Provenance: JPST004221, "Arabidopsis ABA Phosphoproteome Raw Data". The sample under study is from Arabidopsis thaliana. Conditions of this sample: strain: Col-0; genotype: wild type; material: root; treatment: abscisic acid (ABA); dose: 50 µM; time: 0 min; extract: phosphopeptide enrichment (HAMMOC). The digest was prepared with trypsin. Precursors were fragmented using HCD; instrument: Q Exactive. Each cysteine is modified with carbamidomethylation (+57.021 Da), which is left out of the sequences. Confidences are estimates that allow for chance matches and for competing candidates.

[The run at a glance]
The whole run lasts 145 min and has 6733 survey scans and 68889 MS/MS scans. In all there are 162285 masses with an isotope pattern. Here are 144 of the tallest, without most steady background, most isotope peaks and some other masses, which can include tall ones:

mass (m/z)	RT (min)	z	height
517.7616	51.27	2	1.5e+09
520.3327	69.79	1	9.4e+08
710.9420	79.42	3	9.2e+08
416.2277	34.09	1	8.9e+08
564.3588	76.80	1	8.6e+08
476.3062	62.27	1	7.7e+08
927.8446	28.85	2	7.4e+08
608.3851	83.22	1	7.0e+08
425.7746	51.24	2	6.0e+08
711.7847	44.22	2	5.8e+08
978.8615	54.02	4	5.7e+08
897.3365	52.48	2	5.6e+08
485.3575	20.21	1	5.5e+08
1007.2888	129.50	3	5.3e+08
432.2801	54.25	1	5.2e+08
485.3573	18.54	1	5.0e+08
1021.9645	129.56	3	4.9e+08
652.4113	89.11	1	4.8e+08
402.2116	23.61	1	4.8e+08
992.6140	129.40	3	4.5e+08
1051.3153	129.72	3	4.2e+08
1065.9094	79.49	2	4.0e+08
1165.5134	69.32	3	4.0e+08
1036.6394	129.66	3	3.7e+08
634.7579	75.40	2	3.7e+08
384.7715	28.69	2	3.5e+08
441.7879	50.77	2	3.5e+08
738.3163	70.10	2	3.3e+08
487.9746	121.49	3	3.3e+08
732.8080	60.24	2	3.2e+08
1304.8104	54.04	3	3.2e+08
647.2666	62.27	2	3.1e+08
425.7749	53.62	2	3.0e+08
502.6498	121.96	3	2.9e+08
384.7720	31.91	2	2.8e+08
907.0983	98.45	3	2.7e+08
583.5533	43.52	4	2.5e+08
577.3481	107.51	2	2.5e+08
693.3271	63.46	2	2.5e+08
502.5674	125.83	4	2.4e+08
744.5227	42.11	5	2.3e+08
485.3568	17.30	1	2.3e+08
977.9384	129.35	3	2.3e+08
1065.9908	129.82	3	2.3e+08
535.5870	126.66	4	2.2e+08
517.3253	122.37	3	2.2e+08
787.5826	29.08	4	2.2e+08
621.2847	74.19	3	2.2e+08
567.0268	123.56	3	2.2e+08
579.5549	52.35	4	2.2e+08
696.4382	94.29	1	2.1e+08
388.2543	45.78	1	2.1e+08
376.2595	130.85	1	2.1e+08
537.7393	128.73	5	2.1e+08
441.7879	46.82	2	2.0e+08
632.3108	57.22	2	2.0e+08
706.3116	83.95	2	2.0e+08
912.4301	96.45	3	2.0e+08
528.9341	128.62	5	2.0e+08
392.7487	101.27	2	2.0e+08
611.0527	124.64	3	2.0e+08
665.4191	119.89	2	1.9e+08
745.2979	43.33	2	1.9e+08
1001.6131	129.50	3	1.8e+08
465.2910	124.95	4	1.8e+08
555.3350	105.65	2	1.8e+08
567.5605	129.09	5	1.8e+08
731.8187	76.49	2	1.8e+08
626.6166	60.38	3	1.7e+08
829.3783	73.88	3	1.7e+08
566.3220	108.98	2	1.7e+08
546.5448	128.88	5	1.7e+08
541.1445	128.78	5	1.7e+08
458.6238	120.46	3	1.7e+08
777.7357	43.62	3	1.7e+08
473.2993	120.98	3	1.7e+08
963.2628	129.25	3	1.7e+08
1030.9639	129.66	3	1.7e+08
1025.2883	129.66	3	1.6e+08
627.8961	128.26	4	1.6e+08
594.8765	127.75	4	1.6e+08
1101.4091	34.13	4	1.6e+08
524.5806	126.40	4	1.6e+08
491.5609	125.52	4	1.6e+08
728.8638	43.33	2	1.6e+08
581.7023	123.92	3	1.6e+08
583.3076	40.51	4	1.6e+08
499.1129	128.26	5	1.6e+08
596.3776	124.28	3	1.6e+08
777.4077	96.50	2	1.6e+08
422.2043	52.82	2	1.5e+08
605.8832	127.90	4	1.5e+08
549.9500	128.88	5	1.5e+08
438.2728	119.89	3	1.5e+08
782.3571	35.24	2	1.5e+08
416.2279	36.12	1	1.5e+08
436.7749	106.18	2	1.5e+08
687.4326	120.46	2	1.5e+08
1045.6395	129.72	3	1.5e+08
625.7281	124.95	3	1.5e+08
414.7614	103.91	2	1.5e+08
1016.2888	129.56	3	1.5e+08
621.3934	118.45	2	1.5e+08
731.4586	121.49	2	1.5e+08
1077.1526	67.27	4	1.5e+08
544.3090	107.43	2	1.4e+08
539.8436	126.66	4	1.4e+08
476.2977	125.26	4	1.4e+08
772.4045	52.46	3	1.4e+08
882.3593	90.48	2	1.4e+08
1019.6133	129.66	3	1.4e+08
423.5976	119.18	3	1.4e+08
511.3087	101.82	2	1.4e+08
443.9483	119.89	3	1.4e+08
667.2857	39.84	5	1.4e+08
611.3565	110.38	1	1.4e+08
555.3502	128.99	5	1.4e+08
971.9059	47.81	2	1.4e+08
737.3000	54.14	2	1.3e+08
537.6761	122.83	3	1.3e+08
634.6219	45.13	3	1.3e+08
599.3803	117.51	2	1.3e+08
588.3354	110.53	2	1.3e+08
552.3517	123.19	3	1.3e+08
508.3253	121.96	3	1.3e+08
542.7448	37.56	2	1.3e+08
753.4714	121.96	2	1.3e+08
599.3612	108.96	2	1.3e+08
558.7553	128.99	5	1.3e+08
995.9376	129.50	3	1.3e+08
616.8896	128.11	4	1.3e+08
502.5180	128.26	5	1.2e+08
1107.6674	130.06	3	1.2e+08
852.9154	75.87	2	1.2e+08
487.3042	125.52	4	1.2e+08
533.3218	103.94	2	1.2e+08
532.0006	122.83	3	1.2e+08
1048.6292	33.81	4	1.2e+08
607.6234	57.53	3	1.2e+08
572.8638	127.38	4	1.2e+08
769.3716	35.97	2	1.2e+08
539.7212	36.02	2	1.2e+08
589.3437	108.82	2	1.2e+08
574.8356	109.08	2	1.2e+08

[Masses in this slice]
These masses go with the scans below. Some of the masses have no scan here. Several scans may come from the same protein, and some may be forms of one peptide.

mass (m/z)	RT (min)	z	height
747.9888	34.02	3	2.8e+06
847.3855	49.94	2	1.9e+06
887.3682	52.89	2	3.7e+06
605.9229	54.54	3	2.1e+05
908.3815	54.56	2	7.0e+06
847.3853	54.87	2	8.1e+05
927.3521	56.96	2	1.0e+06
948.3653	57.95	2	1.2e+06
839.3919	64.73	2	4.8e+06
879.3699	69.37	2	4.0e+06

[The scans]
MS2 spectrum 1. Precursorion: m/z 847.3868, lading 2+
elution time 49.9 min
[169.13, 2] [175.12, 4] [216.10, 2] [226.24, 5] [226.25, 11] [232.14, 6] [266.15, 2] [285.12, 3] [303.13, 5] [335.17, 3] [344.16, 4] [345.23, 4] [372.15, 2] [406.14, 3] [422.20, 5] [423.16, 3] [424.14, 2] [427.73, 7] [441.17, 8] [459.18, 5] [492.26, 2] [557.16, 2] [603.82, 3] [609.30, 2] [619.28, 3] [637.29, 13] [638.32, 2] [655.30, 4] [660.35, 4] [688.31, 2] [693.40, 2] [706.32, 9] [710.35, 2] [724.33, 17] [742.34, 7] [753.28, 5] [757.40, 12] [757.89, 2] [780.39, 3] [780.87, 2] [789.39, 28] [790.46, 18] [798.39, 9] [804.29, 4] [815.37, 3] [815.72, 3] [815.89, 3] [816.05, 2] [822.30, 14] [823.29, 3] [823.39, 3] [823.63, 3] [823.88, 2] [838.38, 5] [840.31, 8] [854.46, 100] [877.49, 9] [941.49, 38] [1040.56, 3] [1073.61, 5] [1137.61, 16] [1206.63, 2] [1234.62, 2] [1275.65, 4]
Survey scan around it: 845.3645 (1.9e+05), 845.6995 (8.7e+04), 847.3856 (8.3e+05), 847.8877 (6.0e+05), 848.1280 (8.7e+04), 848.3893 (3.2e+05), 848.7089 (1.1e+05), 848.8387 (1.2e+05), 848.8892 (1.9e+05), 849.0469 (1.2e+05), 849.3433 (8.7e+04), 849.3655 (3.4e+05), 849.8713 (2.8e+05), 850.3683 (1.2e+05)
Peptide: TGGSSS[Phospho]PVSPPPAM[Oxidation]IGR [98%]
Fragment ions:
  175.12 y1
  216.10 b3
  232.14 y2
  266.15 internal PPA
  285.12 b4-H2O
  303.13 b4
  345.23 y3
  372.15 b5-H2O
  427.73 y8²⁺
  459.18 b6-H3PO4
  492.26 y4
  557.16 b6
  603.82 y12-H3PO4²⁺
  655.30 b8-H3PO4
  660.35 y6
  693.40 y7-CH4SO
  742.34 b9-H3PO4
  753.28 b8
  757.40 y7
  790.46 y8-CH4SO
  798.39 precursor-H3PO4²⁺
  822.30 b9-H2O
  838.38 precursor-H2O²⁺
  840.31 b9
  854.46 y8
  877.49 y9-CH4SO
  941.49 y9
  1040.56 y10
  1073.61 y11-CH4SO
  1137.61 y11
  1206.63 y12-H3PO4

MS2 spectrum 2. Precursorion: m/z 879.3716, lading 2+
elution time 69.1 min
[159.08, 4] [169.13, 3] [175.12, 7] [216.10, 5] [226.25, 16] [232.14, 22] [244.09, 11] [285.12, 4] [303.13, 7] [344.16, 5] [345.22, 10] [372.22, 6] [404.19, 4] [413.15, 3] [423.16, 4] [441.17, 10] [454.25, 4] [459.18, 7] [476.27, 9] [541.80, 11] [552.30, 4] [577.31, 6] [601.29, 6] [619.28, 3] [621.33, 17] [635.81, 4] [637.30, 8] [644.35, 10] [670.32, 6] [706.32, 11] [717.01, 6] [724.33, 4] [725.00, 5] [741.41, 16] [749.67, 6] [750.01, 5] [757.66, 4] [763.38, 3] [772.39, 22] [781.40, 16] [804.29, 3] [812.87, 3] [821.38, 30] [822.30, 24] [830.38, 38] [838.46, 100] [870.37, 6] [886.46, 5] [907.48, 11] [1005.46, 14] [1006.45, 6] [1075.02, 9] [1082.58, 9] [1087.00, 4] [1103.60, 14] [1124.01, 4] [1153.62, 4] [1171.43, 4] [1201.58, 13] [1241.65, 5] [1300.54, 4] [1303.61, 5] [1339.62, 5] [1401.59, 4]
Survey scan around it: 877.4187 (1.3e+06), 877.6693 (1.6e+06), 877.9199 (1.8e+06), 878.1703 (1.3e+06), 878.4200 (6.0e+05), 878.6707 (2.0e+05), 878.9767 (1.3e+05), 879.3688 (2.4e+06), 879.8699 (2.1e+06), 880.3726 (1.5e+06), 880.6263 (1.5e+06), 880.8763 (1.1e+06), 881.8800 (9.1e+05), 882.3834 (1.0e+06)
Against scan 1, the neutral mass is about 63.97 Da heavier. Shared peaks include scan 1's b3, b4, y1, y2 and y3. Shifted by that mass: that scan's y9 to 1005.46, y11 to 1201.58.
Peptide: TGGSSS[Phospho]PVS[Phospho]PPPAMIGR [90%]; or TGGSS[Phospho]SPVS[Phospho]PPPAMIGR [5%]
The doubt is over which residue is modified.
Fragment ions, taking the likeliest candidate:
  159.08 b2
  175.12 y1
  216.10 b3
  232.14 y2
  285.12 b4-H2O
  303.13 b4
  345.22 y3
  454.25 y9-H3PO4²⁺
  459.18 b6-H3PO4
  476.27 y4
  552.30 y11-H3PO4²⁺
  601.29 y11²⁺
  635.81 y12-H3PO4²⁺
  644.35 y6
  741.41 y7
  822.30 b9-H3PO4
  830.38 precursor-H3PO4²⁺
  838.46 y8
  870.37 precursor-H2O²⁺
  907.48 y9-H3PO4
  1005.46 y9
  1103.60 y11-H3PO4
  1201.58 y11

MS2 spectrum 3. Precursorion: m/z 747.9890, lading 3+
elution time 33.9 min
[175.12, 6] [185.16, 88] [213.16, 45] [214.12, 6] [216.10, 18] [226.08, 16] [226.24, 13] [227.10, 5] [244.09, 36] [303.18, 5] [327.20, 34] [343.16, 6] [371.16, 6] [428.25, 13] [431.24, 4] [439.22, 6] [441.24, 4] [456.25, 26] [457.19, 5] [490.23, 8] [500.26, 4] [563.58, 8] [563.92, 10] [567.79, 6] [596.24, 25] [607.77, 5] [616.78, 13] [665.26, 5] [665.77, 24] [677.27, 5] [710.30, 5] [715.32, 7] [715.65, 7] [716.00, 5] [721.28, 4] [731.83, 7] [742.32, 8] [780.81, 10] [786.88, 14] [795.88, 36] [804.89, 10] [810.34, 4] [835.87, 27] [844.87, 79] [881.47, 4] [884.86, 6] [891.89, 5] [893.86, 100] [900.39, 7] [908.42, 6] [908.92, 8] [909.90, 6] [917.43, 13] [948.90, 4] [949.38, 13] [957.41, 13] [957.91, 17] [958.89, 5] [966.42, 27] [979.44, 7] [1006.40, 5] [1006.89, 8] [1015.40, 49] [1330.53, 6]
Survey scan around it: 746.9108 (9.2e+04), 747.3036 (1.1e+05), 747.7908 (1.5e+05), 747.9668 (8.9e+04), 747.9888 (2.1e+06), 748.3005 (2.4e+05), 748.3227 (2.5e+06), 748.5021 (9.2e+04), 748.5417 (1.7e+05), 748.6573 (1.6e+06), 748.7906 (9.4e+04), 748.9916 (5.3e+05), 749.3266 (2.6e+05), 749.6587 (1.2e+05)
Peptide: LVNEPETEPSS[Phospho]PQRS[Phospho]QQR [80%]; or LVNEPETEPS[Phospho]SPQRS[Phospho]QQR [15%]
The doubt is over which residue is modified.
Fragment ions, taking the likeliest candidate:
  175.12 y1
  185.16 a2
  213.16 b2
  214.12 internal VN
  216.10 internal NE-CO
  226.08 internal NE-H2O
  227.10 internal EP
  244.09 internal NE
  303.18 y2
  327.20 b3
  343.16 internal VNE
  428.25 a4
  431.24 y3
  439.22 b4-NH3
  441.24 y7-H3PO4²⁺
  456.25 b4
  457.19 internal EPET
  490.23 y7²⁺
  500.26 y4-H3PO4
  616.78 y10-H3PO4²⁺
  665.77 y10²⁺
  677.27 y16³⁺
  710.30 y17³⁺
  715.32 precursor-H3PO4³⁺
  721.28 y11-H2O²⁺
  731.83 y12-H3PO4²⁺
  742.32 precursor-NH3³⁺
  780.81 y12²⁺
  844.87 y14-H3PO4²⁺
  881.47 y7-H3PO4
  884.86 y14-H2O²⁺
  893.86 y14²⁺
  949.38 y15-H2O²⁺
  966.42 y16-H3PO4²⁺
  979.44 y7
  1006.40 y16-H2O²⁺
  1006.89 y16-NH3²⁺
  1015.40 y16²⁺
  1330.53 y10

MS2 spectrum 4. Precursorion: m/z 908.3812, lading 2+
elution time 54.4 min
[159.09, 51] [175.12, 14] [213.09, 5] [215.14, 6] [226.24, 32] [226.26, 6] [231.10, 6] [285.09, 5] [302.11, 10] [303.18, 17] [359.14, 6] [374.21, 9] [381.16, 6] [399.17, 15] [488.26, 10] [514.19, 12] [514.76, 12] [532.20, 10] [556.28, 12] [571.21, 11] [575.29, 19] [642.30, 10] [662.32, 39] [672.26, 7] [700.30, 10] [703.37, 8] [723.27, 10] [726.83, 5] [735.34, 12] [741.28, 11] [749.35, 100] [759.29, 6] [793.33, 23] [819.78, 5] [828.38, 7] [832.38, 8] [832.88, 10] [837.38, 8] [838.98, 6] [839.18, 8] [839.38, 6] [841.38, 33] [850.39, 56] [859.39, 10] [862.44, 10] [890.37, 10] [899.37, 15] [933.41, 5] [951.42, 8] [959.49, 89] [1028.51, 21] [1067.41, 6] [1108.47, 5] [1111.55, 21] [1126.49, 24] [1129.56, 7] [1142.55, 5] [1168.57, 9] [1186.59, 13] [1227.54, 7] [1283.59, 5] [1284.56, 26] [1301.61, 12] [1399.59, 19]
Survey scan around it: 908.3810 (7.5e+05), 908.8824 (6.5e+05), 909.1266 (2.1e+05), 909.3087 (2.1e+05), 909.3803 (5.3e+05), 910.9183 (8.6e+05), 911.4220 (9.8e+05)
Peptide: ETWDGTS[Phospho]PISSSNAGAR [99%]
Fragment ions:
  159.09 imm W
  175.12 y1
  213.09 b2-H2O
  231.10 b2
  302.11 internal WD
  303.18 y3
  359.14 internal WDG
  374.21 y4
  399.17 b3-H2O
  488.26 y5
  514.19 b4-H2O
  514.76 y11-H3PO4²⁺
  532.20 b4
  571.21 b5-H2O
  575.29 y6
  662.32 y7
  672.26 b6-H2O
  700.30 y14²⁺
  749.35 y8
  759.29 b7-H3PO4
  793.33 y15²⁺
  859.39 precursor-H3PO4²⁺
  862.44 y9
  899.37 precursor-H2O²⁺
  959.49 y10
  1028.51 y11-H3PO4
  1067.41 b9
  1126.49 y11
  1129.56 y12-H3PO4
  1186.59 y13-H3PO4
  1227.54 y12
  1284.56 y13
  1301.61 y14-H3PO4
  1399.59 y14

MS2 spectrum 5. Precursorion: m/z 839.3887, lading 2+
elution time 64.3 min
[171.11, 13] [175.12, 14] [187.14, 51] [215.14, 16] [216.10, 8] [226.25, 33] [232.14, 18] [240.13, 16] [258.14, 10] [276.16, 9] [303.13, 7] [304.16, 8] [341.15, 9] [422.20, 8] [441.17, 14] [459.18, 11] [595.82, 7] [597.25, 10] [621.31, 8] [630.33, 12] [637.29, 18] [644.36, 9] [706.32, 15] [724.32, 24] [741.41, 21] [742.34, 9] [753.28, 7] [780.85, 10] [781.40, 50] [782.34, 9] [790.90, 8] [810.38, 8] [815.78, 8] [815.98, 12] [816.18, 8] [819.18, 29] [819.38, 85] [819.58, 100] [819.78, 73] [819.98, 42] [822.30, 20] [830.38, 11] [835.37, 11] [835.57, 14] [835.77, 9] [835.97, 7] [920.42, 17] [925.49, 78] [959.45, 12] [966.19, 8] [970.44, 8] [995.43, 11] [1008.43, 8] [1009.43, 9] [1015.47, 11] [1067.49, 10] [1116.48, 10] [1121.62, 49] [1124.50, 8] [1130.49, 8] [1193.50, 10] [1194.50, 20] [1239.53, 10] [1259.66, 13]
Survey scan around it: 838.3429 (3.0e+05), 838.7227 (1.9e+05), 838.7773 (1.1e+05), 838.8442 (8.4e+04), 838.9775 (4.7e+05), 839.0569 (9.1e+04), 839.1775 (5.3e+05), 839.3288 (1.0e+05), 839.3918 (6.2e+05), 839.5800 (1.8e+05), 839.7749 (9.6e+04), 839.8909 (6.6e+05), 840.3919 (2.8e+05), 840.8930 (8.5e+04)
Compared with scan 2, the neutral mass is about 79.97 Da lighter. The peaks in common include scan 2's b3, b4, y1, y2, y6 and y7. Shifted by that mass: scan 2's y9 to 925.49, y11 to 1121.62.
Peptide: TGGSSS[Phospho]PVSPPPAMIGR [95%]
Fragment ions:
  175.12 y1
  216.10 b3
  232.14 y2
  303.13 b4
  459.18 b6-H3PO4
  595.82 y12-H3PO4²⁺
  644.36 y6
  741.41 y7
  742.34 b9-H3PO4
  753.28 b8
  822.30 b9-H2O
  830.38 precursor-H2O²⁺
  925.49 y9
  1121.62 y11

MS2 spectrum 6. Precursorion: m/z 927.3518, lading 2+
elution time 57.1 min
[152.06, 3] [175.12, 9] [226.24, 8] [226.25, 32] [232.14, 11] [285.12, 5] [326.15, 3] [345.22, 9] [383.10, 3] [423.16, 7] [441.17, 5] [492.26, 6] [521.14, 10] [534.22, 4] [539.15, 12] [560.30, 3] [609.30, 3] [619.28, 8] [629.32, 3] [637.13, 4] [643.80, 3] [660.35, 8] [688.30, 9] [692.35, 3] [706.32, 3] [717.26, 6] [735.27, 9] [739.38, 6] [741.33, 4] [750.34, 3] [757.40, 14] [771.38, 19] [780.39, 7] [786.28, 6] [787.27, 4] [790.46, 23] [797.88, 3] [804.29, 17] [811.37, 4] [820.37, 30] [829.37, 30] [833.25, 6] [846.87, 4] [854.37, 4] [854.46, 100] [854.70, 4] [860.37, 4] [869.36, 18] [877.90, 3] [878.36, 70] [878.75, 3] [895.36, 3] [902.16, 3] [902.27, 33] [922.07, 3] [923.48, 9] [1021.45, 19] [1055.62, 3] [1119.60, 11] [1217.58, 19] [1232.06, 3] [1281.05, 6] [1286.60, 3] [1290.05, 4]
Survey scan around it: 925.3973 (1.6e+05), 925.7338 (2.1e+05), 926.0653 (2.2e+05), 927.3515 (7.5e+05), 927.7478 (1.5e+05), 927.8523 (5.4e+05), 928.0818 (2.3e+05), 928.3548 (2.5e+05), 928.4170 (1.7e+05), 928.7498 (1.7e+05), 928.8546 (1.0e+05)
Against scan 1, the neutral mass is about 159.93 Da heavier. The peaks in common include scan 1's y1, y2, y3, y4, y6, y7 and y8.
Peptide: TGGS[Phospho]SS[Phospho]PVS[Phospho]PPPAM[Oxidation]IGR [65%]; or T[Phospho]GGSSS[Phospho]PVS[Phospho]PPPAM[Oxidation]IGR [30%]
The doubt is over which residue is modified.
Fragment ions, taking the likeliest candidate:
  175.12 y1
  232.14 y2
  285.12 b4-H3PO4
  345.22 y3
  383.10 b4
  492.26 y4
  539.15 b6-H3PO4
  560.30 y11-H3PO4²⁺
  609.30 y11²⁺
  637.13 b6
  643.80 y12-H3PO4²⁺
  660.35 y6
  735.27 b8-H3PO4
  757.40 y7
  790.46 y8-CH4SO
  833.25 b8
  854.46 y8
  878.36 precursor-H3PO4²⁺
  902.27 b9-H3PO4
  923.48 y9-H3PO4
  1021.45 y9
  1119.60 y11-H3PO4
  1217.58 y11
  1286.60 y12-H3PO4

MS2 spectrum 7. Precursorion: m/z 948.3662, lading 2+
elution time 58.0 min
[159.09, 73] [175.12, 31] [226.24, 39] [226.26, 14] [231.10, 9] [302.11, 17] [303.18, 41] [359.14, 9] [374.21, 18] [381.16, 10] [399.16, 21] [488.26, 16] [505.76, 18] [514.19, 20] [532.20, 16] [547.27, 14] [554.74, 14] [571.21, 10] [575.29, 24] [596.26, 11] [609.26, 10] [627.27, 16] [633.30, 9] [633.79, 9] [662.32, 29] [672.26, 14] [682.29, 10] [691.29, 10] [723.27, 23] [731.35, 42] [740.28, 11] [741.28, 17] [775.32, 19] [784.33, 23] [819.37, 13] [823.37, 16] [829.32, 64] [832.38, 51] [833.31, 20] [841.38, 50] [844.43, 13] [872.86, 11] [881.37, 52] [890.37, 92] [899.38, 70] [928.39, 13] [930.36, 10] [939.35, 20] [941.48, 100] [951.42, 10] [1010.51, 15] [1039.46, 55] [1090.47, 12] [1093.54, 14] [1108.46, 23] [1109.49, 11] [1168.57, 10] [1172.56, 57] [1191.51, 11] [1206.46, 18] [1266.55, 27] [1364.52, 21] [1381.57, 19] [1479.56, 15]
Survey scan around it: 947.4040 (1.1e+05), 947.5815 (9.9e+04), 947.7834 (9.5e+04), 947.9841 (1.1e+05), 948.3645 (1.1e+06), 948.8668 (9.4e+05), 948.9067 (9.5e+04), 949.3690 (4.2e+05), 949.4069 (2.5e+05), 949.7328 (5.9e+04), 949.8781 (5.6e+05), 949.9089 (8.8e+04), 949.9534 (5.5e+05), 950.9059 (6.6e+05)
Against scan 4, this peptide measures about 79.97 Da heavier. Recurring here: that scan's b2, b4, y1, y3, y4, y5, y6 and y7. Moved by the same mass: scan 4's y8 to 829.32, y10 to 1039.46, y11 to 1206.46, y13 to 1364.52, y14 to 1479.56.
Peptide: ETWDGTS[Phospho]PIS[Phospho]SSNAGAR [90%]; or ETWDGTS[Phospho]PISS[Phospho]SNAGAR [5%]
The doubt is over which residue is modified.
Fragment ions, taking the likeliest candidate:
  159.09 imm W
  175.12 y1
  231.10 b2
  302.11 internal WD
  303.18 y3
  359.14 internal WDG
  374.21 y4
  399.16 b3-H2O
  488.26 y5
  514.19 b4-H2O
  532.20 b4
  554.74 y11-H3PO4²⁺
  571.21 b5-H2O
  575.29 y6
  662.32 y7
  672.26 b6-H2O
  691.29 y14-H3PO4²⁺
  731.35 y8-H3PO4
  740.28 y14²⁺
  784.33 y15-H3PO4²⁺
  829.32 y8
  833.31 y15²⁺
  844.43 y9-H3PO4
  899.38 precursor-H3PO4²⁺
  939.35 precursor-H2O²⁺
  941.48 y10-H3PO4
  1039.46 y10
  1206.46 y11
  1266.55 y13-H3PO4
  1364.52 y13
  1381.57 y14-H3PO4
  1479.56 y14

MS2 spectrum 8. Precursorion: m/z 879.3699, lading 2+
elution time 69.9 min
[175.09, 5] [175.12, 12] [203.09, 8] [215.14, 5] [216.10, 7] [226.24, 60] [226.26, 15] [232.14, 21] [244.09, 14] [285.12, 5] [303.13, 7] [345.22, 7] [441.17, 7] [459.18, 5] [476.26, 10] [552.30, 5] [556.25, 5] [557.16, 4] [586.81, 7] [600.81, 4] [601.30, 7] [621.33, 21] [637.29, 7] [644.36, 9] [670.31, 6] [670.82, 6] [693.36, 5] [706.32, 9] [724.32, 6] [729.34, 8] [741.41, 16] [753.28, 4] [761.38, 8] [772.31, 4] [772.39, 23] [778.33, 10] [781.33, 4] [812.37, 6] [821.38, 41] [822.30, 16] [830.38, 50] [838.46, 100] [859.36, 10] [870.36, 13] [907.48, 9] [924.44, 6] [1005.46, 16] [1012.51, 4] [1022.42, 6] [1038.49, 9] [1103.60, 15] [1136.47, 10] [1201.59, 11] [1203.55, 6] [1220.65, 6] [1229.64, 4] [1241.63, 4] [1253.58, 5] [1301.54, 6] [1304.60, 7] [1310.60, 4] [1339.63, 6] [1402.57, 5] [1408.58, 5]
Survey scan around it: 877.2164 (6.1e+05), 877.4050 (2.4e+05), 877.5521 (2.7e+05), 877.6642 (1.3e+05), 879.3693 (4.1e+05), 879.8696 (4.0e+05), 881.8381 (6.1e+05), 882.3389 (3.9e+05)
Same precursor as scan 2. The peaks in common include scan 2's y3, y4, y6, y7, y8, y9, y11 and y11²⁺.
Peptide: TGGSSS[Phospho]PVS[Phospho]PPPAMIGR [65%]; or TGGSS[Phospho]SPVS[Phospho]PPPAMIGR [25%]
The doubt is over which residue is modified.
Fragment ions, taking the likeliest candidate:
  175.09 internal AM-CO
  175.12 y1
  203.09 internal AM
  216.10 b3
  232.14 y2
  285.12 b4-H2O
  303.13 b4
  345.22 y3
  459.18 b6-H3PO4
  476.26 y4
  552.30 y11-H3PO4²⁺
  557.16 b6
  601.30 y11²⁺
  644.36 y6
  741.41 y7
  753.28 b8
  822.30 b9-H3PO4
  830.38 precursor-H3PO4²⁺
  838.46 y8
  870.36 precursor-H2O²⁺
  907.48 y9-H3PO4
  1005.46 y9
  1103.60 y11-H3PO4
  1201.59 y11

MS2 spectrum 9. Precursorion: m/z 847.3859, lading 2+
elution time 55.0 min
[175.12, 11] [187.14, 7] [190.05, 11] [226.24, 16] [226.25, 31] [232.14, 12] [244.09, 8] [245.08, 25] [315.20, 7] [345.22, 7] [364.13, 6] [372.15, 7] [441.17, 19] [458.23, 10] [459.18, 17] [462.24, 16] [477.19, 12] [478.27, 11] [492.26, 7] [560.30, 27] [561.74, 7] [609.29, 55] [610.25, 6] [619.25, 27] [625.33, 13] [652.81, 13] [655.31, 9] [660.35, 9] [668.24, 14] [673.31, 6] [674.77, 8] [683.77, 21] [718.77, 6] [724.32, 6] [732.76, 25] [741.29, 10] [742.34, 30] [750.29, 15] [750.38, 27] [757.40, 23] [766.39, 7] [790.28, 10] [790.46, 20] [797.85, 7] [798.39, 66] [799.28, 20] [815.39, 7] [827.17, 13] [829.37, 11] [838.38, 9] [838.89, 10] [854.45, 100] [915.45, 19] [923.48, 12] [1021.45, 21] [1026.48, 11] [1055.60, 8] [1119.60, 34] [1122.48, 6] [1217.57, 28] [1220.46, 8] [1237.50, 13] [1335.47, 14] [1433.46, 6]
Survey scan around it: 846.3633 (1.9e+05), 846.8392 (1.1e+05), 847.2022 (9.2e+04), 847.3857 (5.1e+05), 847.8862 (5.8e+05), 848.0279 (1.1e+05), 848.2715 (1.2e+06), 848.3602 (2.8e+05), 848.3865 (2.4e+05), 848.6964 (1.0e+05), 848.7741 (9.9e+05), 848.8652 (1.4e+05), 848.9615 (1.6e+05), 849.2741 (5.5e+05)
The same precursor as scan 1, but 5 min later. A modification may sit on another residue here, which would move the fragments between the two sites. Recurring here: scan 1's y1, y2, y3, y4, y6, y7 and y8.
Peptide: TGGSSSPVS[Phospho]PPPAM[Oxidation]IGR [99%]
Fragment ions:
  175.12 y1
  232.14 y2
  345.22 y3
  364.13 internal PVS[Phospho]
  372.15 b5-H2O
  459.18 b6-H2O
  462.24 y9-H3PO4²⁺
  477.19 b6
  492.26 y4
  560.30 y11-H3PO4²⁺
  609.29 y11²⁺
  652.81 y12²⁺
  655.31 b8-H2O
  660.35 y6
  673.31 b8
  742.34 b9-H3PO4
  757.40 y7
  790.46 y8-CH4SO
  798.39 precursor-H3PO4²⁺
  815.39 precursor-CH4SO²⁺
  838.38 precursor-H2O²⁺
  838.89 precursor-H2O²⁺ 13C
  854.45 y8
  923.48 y9-H3PO4
  1021.45 y9
  1119.60 y11-H3PO4
  1217.57 y11

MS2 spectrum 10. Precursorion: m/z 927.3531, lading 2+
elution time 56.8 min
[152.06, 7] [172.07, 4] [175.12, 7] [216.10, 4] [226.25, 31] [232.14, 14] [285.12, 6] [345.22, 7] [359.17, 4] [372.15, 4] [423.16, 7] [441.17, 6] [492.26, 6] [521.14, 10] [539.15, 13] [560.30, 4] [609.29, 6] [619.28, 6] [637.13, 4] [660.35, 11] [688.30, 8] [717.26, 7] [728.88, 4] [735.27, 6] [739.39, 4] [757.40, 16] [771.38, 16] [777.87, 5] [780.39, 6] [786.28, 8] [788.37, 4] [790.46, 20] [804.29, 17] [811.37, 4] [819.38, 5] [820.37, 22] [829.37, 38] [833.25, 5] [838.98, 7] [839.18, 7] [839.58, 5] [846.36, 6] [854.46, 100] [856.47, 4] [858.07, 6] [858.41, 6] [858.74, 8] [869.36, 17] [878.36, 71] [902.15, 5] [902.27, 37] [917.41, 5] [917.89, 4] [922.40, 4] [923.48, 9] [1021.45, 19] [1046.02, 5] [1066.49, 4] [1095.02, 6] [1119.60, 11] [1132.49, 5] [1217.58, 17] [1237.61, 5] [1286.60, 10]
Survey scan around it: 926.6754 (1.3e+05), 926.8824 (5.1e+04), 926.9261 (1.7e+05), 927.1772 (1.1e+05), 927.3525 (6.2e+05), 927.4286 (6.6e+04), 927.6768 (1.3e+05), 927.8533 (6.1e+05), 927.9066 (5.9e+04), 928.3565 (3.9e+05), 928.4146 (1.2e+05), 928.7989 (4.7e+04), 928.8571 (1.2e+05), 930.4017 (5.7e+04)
Relative to scan 1, this peptide measures about 159.93 Da heavier. The peaks in common include that scan's b3, y1, y2, y3, y4, y6, y7 and y8.
Peptide: TGGS[Phospho]SS[Phospho]PVS[Phospho]PPPAM[Oxidation]IGR [80%]; or TGGSS[Phospho]S[Phospho]PVS[Phospho]PPPAM[Oxidation]IGR [15%]
The doubt is over which residue is modified.
Fragment ions, taking the likeliest candidate:
  175.12 y1
  216.10 b3
  232.14 y2
  285.12 b4-H3PO4
  345.22 y3
  372.15 b5-H3PO4
  492.26 y4
  539.15 b6-H3PO4
  560.30 y11-H3PO4²⁺
  609.29 y11²⁺
  637.13 b6
  660.35 y6
  735.27 b8-H3PO4
  757.40 y7
  790.46 y8-CH4SO
  833.25 b8
  854.46 y8
  878.36 precursor-H3PO4²⁺
  902.27 b9-H3PO4
  923.48 y9-H3PO4
  1021.45 y9
  1119.60 y11-H3PO4
  1217.58 y11
  1286.60 y12-H3PO4

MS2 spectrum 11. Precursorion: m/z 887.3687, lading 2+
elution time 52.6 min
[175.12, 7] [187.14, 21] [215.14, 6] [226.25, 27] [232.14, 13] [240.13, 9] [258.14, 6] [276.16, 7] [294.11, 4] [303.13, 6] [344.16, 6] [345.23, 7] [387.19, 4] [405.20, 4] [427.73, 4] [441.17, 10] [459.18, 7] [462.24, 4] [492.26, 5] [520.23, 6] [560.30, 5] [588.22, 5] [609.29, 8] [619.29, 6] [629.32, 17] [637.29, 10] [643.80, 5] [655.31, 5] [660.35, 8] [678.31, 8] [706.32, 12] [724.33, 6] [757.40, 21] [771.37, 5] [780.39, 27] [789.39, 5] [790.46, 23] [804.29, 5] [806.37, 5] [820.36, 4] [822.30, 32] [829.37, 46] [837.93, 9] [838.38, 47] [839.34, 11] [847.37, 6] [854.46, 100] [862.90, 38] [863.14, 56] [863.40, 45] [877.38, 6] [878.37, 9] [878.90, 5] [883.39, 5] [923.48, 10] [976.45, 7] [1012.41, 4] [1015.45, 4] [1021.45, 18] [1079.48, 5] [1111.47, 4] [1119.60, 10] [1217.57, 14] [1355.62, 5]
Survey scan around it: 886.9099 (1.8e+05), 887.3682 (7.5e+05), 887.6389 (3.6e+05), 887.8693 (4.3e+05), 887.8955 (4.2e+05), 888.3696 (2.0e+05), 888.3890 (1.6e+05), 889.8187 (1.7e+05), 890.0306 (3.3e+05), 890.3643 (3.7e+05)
Relative to scan 1, this peptide measures about 79.96 Da heavier. The peaks in common include scan 1's y1, y2, y3, y4, y6, y7, y8 and y8²⁺. Shifted by that mass: that scan's y9 to 1021.45, y11 to 1217.57.
Peptide: TGGSSS[Phospho]PVS[Phospho]PPPAM[Oxidation]IGR [90%]; or TGGSS[Phospho]SPVS[Phospho]PPPAM[Oxidation]IGR [10%]
The doubt is over which residue is modified.
Fragment ions, taking the likeliest candidate:
  175.12 y1
  232.14 y2
  303.13 b4
  345.23 y3
  427.73 y8²⁺
  459.18 b6-H3PO4
  462.24 y9-H3PO4²⁺
  492.26 y4
  560.30 y11-H3PO4²⁺
  609.29 y11²⁺
  643.80 y12-H3PO4²⁺
  655.31 b8-H3PO4
  660.35 y6
  757.40 y7
  790.46 y8-CH4SO
  822.30 b9-H3PO4
  838.38 precursor-H3PO4²⁺
  854.46 y8
  923.48 y9-H3PO4
  1021.45 y9
  1119.60 y11-H3PO4
  1217.57 y11

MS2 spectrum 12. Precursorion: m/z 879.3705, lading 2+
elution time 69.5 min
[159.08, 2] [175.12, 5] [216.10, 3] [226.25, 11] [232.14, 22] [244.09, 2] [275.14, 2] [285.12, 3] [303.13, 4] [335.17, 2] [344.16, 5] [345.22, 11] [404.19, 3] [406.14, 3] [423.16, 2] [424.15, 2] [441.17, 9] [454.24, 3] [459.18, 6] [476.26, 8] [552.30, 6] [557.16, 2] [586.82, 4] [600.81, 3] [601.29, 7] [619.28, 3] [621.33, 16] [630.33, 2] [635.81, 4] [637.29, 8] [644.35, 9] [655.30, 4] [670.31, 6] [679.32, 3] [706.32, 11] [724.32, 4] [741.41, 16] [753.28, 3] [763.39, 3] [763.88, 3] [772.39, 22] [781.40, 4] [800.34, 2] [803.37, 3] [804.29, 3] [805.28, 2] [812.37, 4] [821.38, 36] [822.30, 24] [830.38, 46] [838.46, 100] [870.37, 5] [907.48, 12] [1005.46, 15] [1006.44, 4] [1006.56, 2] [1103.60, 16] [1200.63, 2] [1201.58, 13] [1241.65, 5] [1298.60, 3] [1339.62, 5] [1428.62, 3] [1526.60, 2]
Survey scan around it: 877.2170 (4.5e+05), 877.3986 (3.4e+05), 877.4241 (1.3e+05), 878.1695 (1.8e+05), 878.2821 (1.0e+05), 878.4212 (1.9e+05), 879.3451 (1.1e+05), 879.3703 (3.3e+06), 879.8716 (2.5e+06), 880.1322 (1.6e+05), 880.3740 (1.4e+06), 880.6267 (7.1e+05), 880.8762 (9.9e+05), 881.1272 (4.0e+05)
The same precursor as scan 2 and at about the same time. Shared peaks include scan 2's y3, y4, y6, y7, y8, y9, y11 and y11²⁺.
Peptide: TGGSSS[Phospho]PVS[Phospho]PPPAMIGR [90%]; or TGGSS[Phospho]SPVS[Phospho]PPPAMIGR [5%]
The doubt is over which residue is modified.
Fragment ions, taking the likeliest candidate:
  159.08 b2
  175.12 y1
  216.10 b3
  232.14 y2
  275.14 a4
  285.12 b4-H2O
  303.13 b4
  345.22 y3
  454.24 y9-H3PO4²⁺
  459.18 b6-H3PO4
  476.26 y4
  552.30 y11-H3PO4²⁺
  557.16 b6
  601.29 y11²⁺
  635.81 y12-H3PO4²⁺
  644.35 y6
  655.30 b8-H3PO4
  679.32 y13-H3PO4²⁺
  741.41 y7
  753.28 b8
  800.34 y15²⁺
  822.30 b9-H3PO4
  830.38 precursor-H3PO4²⁺
  838.46 y8
  870.37 precursor-H2O²⁺
  907.48 y9-H3PO4
  1005.46 y9
  1006.56 y10-H3PO4
  1103.60 y11-H3PO4
  1201.58 y11
  1428.62 b15-H3PO4
  1526.60 b15

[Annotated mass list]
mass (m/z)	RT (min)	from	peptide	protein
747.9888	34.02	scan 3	LVNEPETEPSS[Phospho]PQRS[Phospho]QQR (site uncertain)	BRM
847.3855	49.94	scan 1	TGGSSS[Phospho]PVSPPPAM[Oxidation]IGR	BRM
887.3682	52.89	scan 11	TGGSSS[Phospho]PVS[Phospho]PPPAM[Oxidation]IGR (site uncertain)	BRM
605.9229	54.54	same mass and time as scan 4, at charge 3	ETWDGTS[Phospho]PISSSNAGAR	BRM
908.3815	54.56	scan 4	ETWDGTS[Phospho]PISSSNAGAR	BRM
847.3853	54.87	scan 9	TGGSSSPVS[Phospho]PPPAM[Oxidation]IGR	BRM
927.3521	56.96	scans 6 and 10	TGGS[Phospho]SS[Phospho]PVS[Phospho]PPPAM[Oxidation]IGR (site uncertain)	BRM
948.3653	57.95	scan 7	ETWDGTS[Phospho]PIS[Phospho]SSNAGAR (site uncertain)	BRM
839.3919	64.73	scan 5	TGGSSS[Phospho]PVSPPPAMIGR	BRM
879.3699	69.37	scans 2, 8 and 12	TGGSSS[Phospho]PVS[Phospho]PPPAMIGR (site uncertain)	BRM

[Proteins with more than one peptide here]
- Scans 1, 2, 3, 4, 5, 6, 7, 8, 9, 10, 11 and 12: 3 peptides of ATP-dependent helicase BRM (BRM, Q6EVK6). These scans cover residues 1879-1895, 2046-2063 and 2117-2133 of its 2193 residues.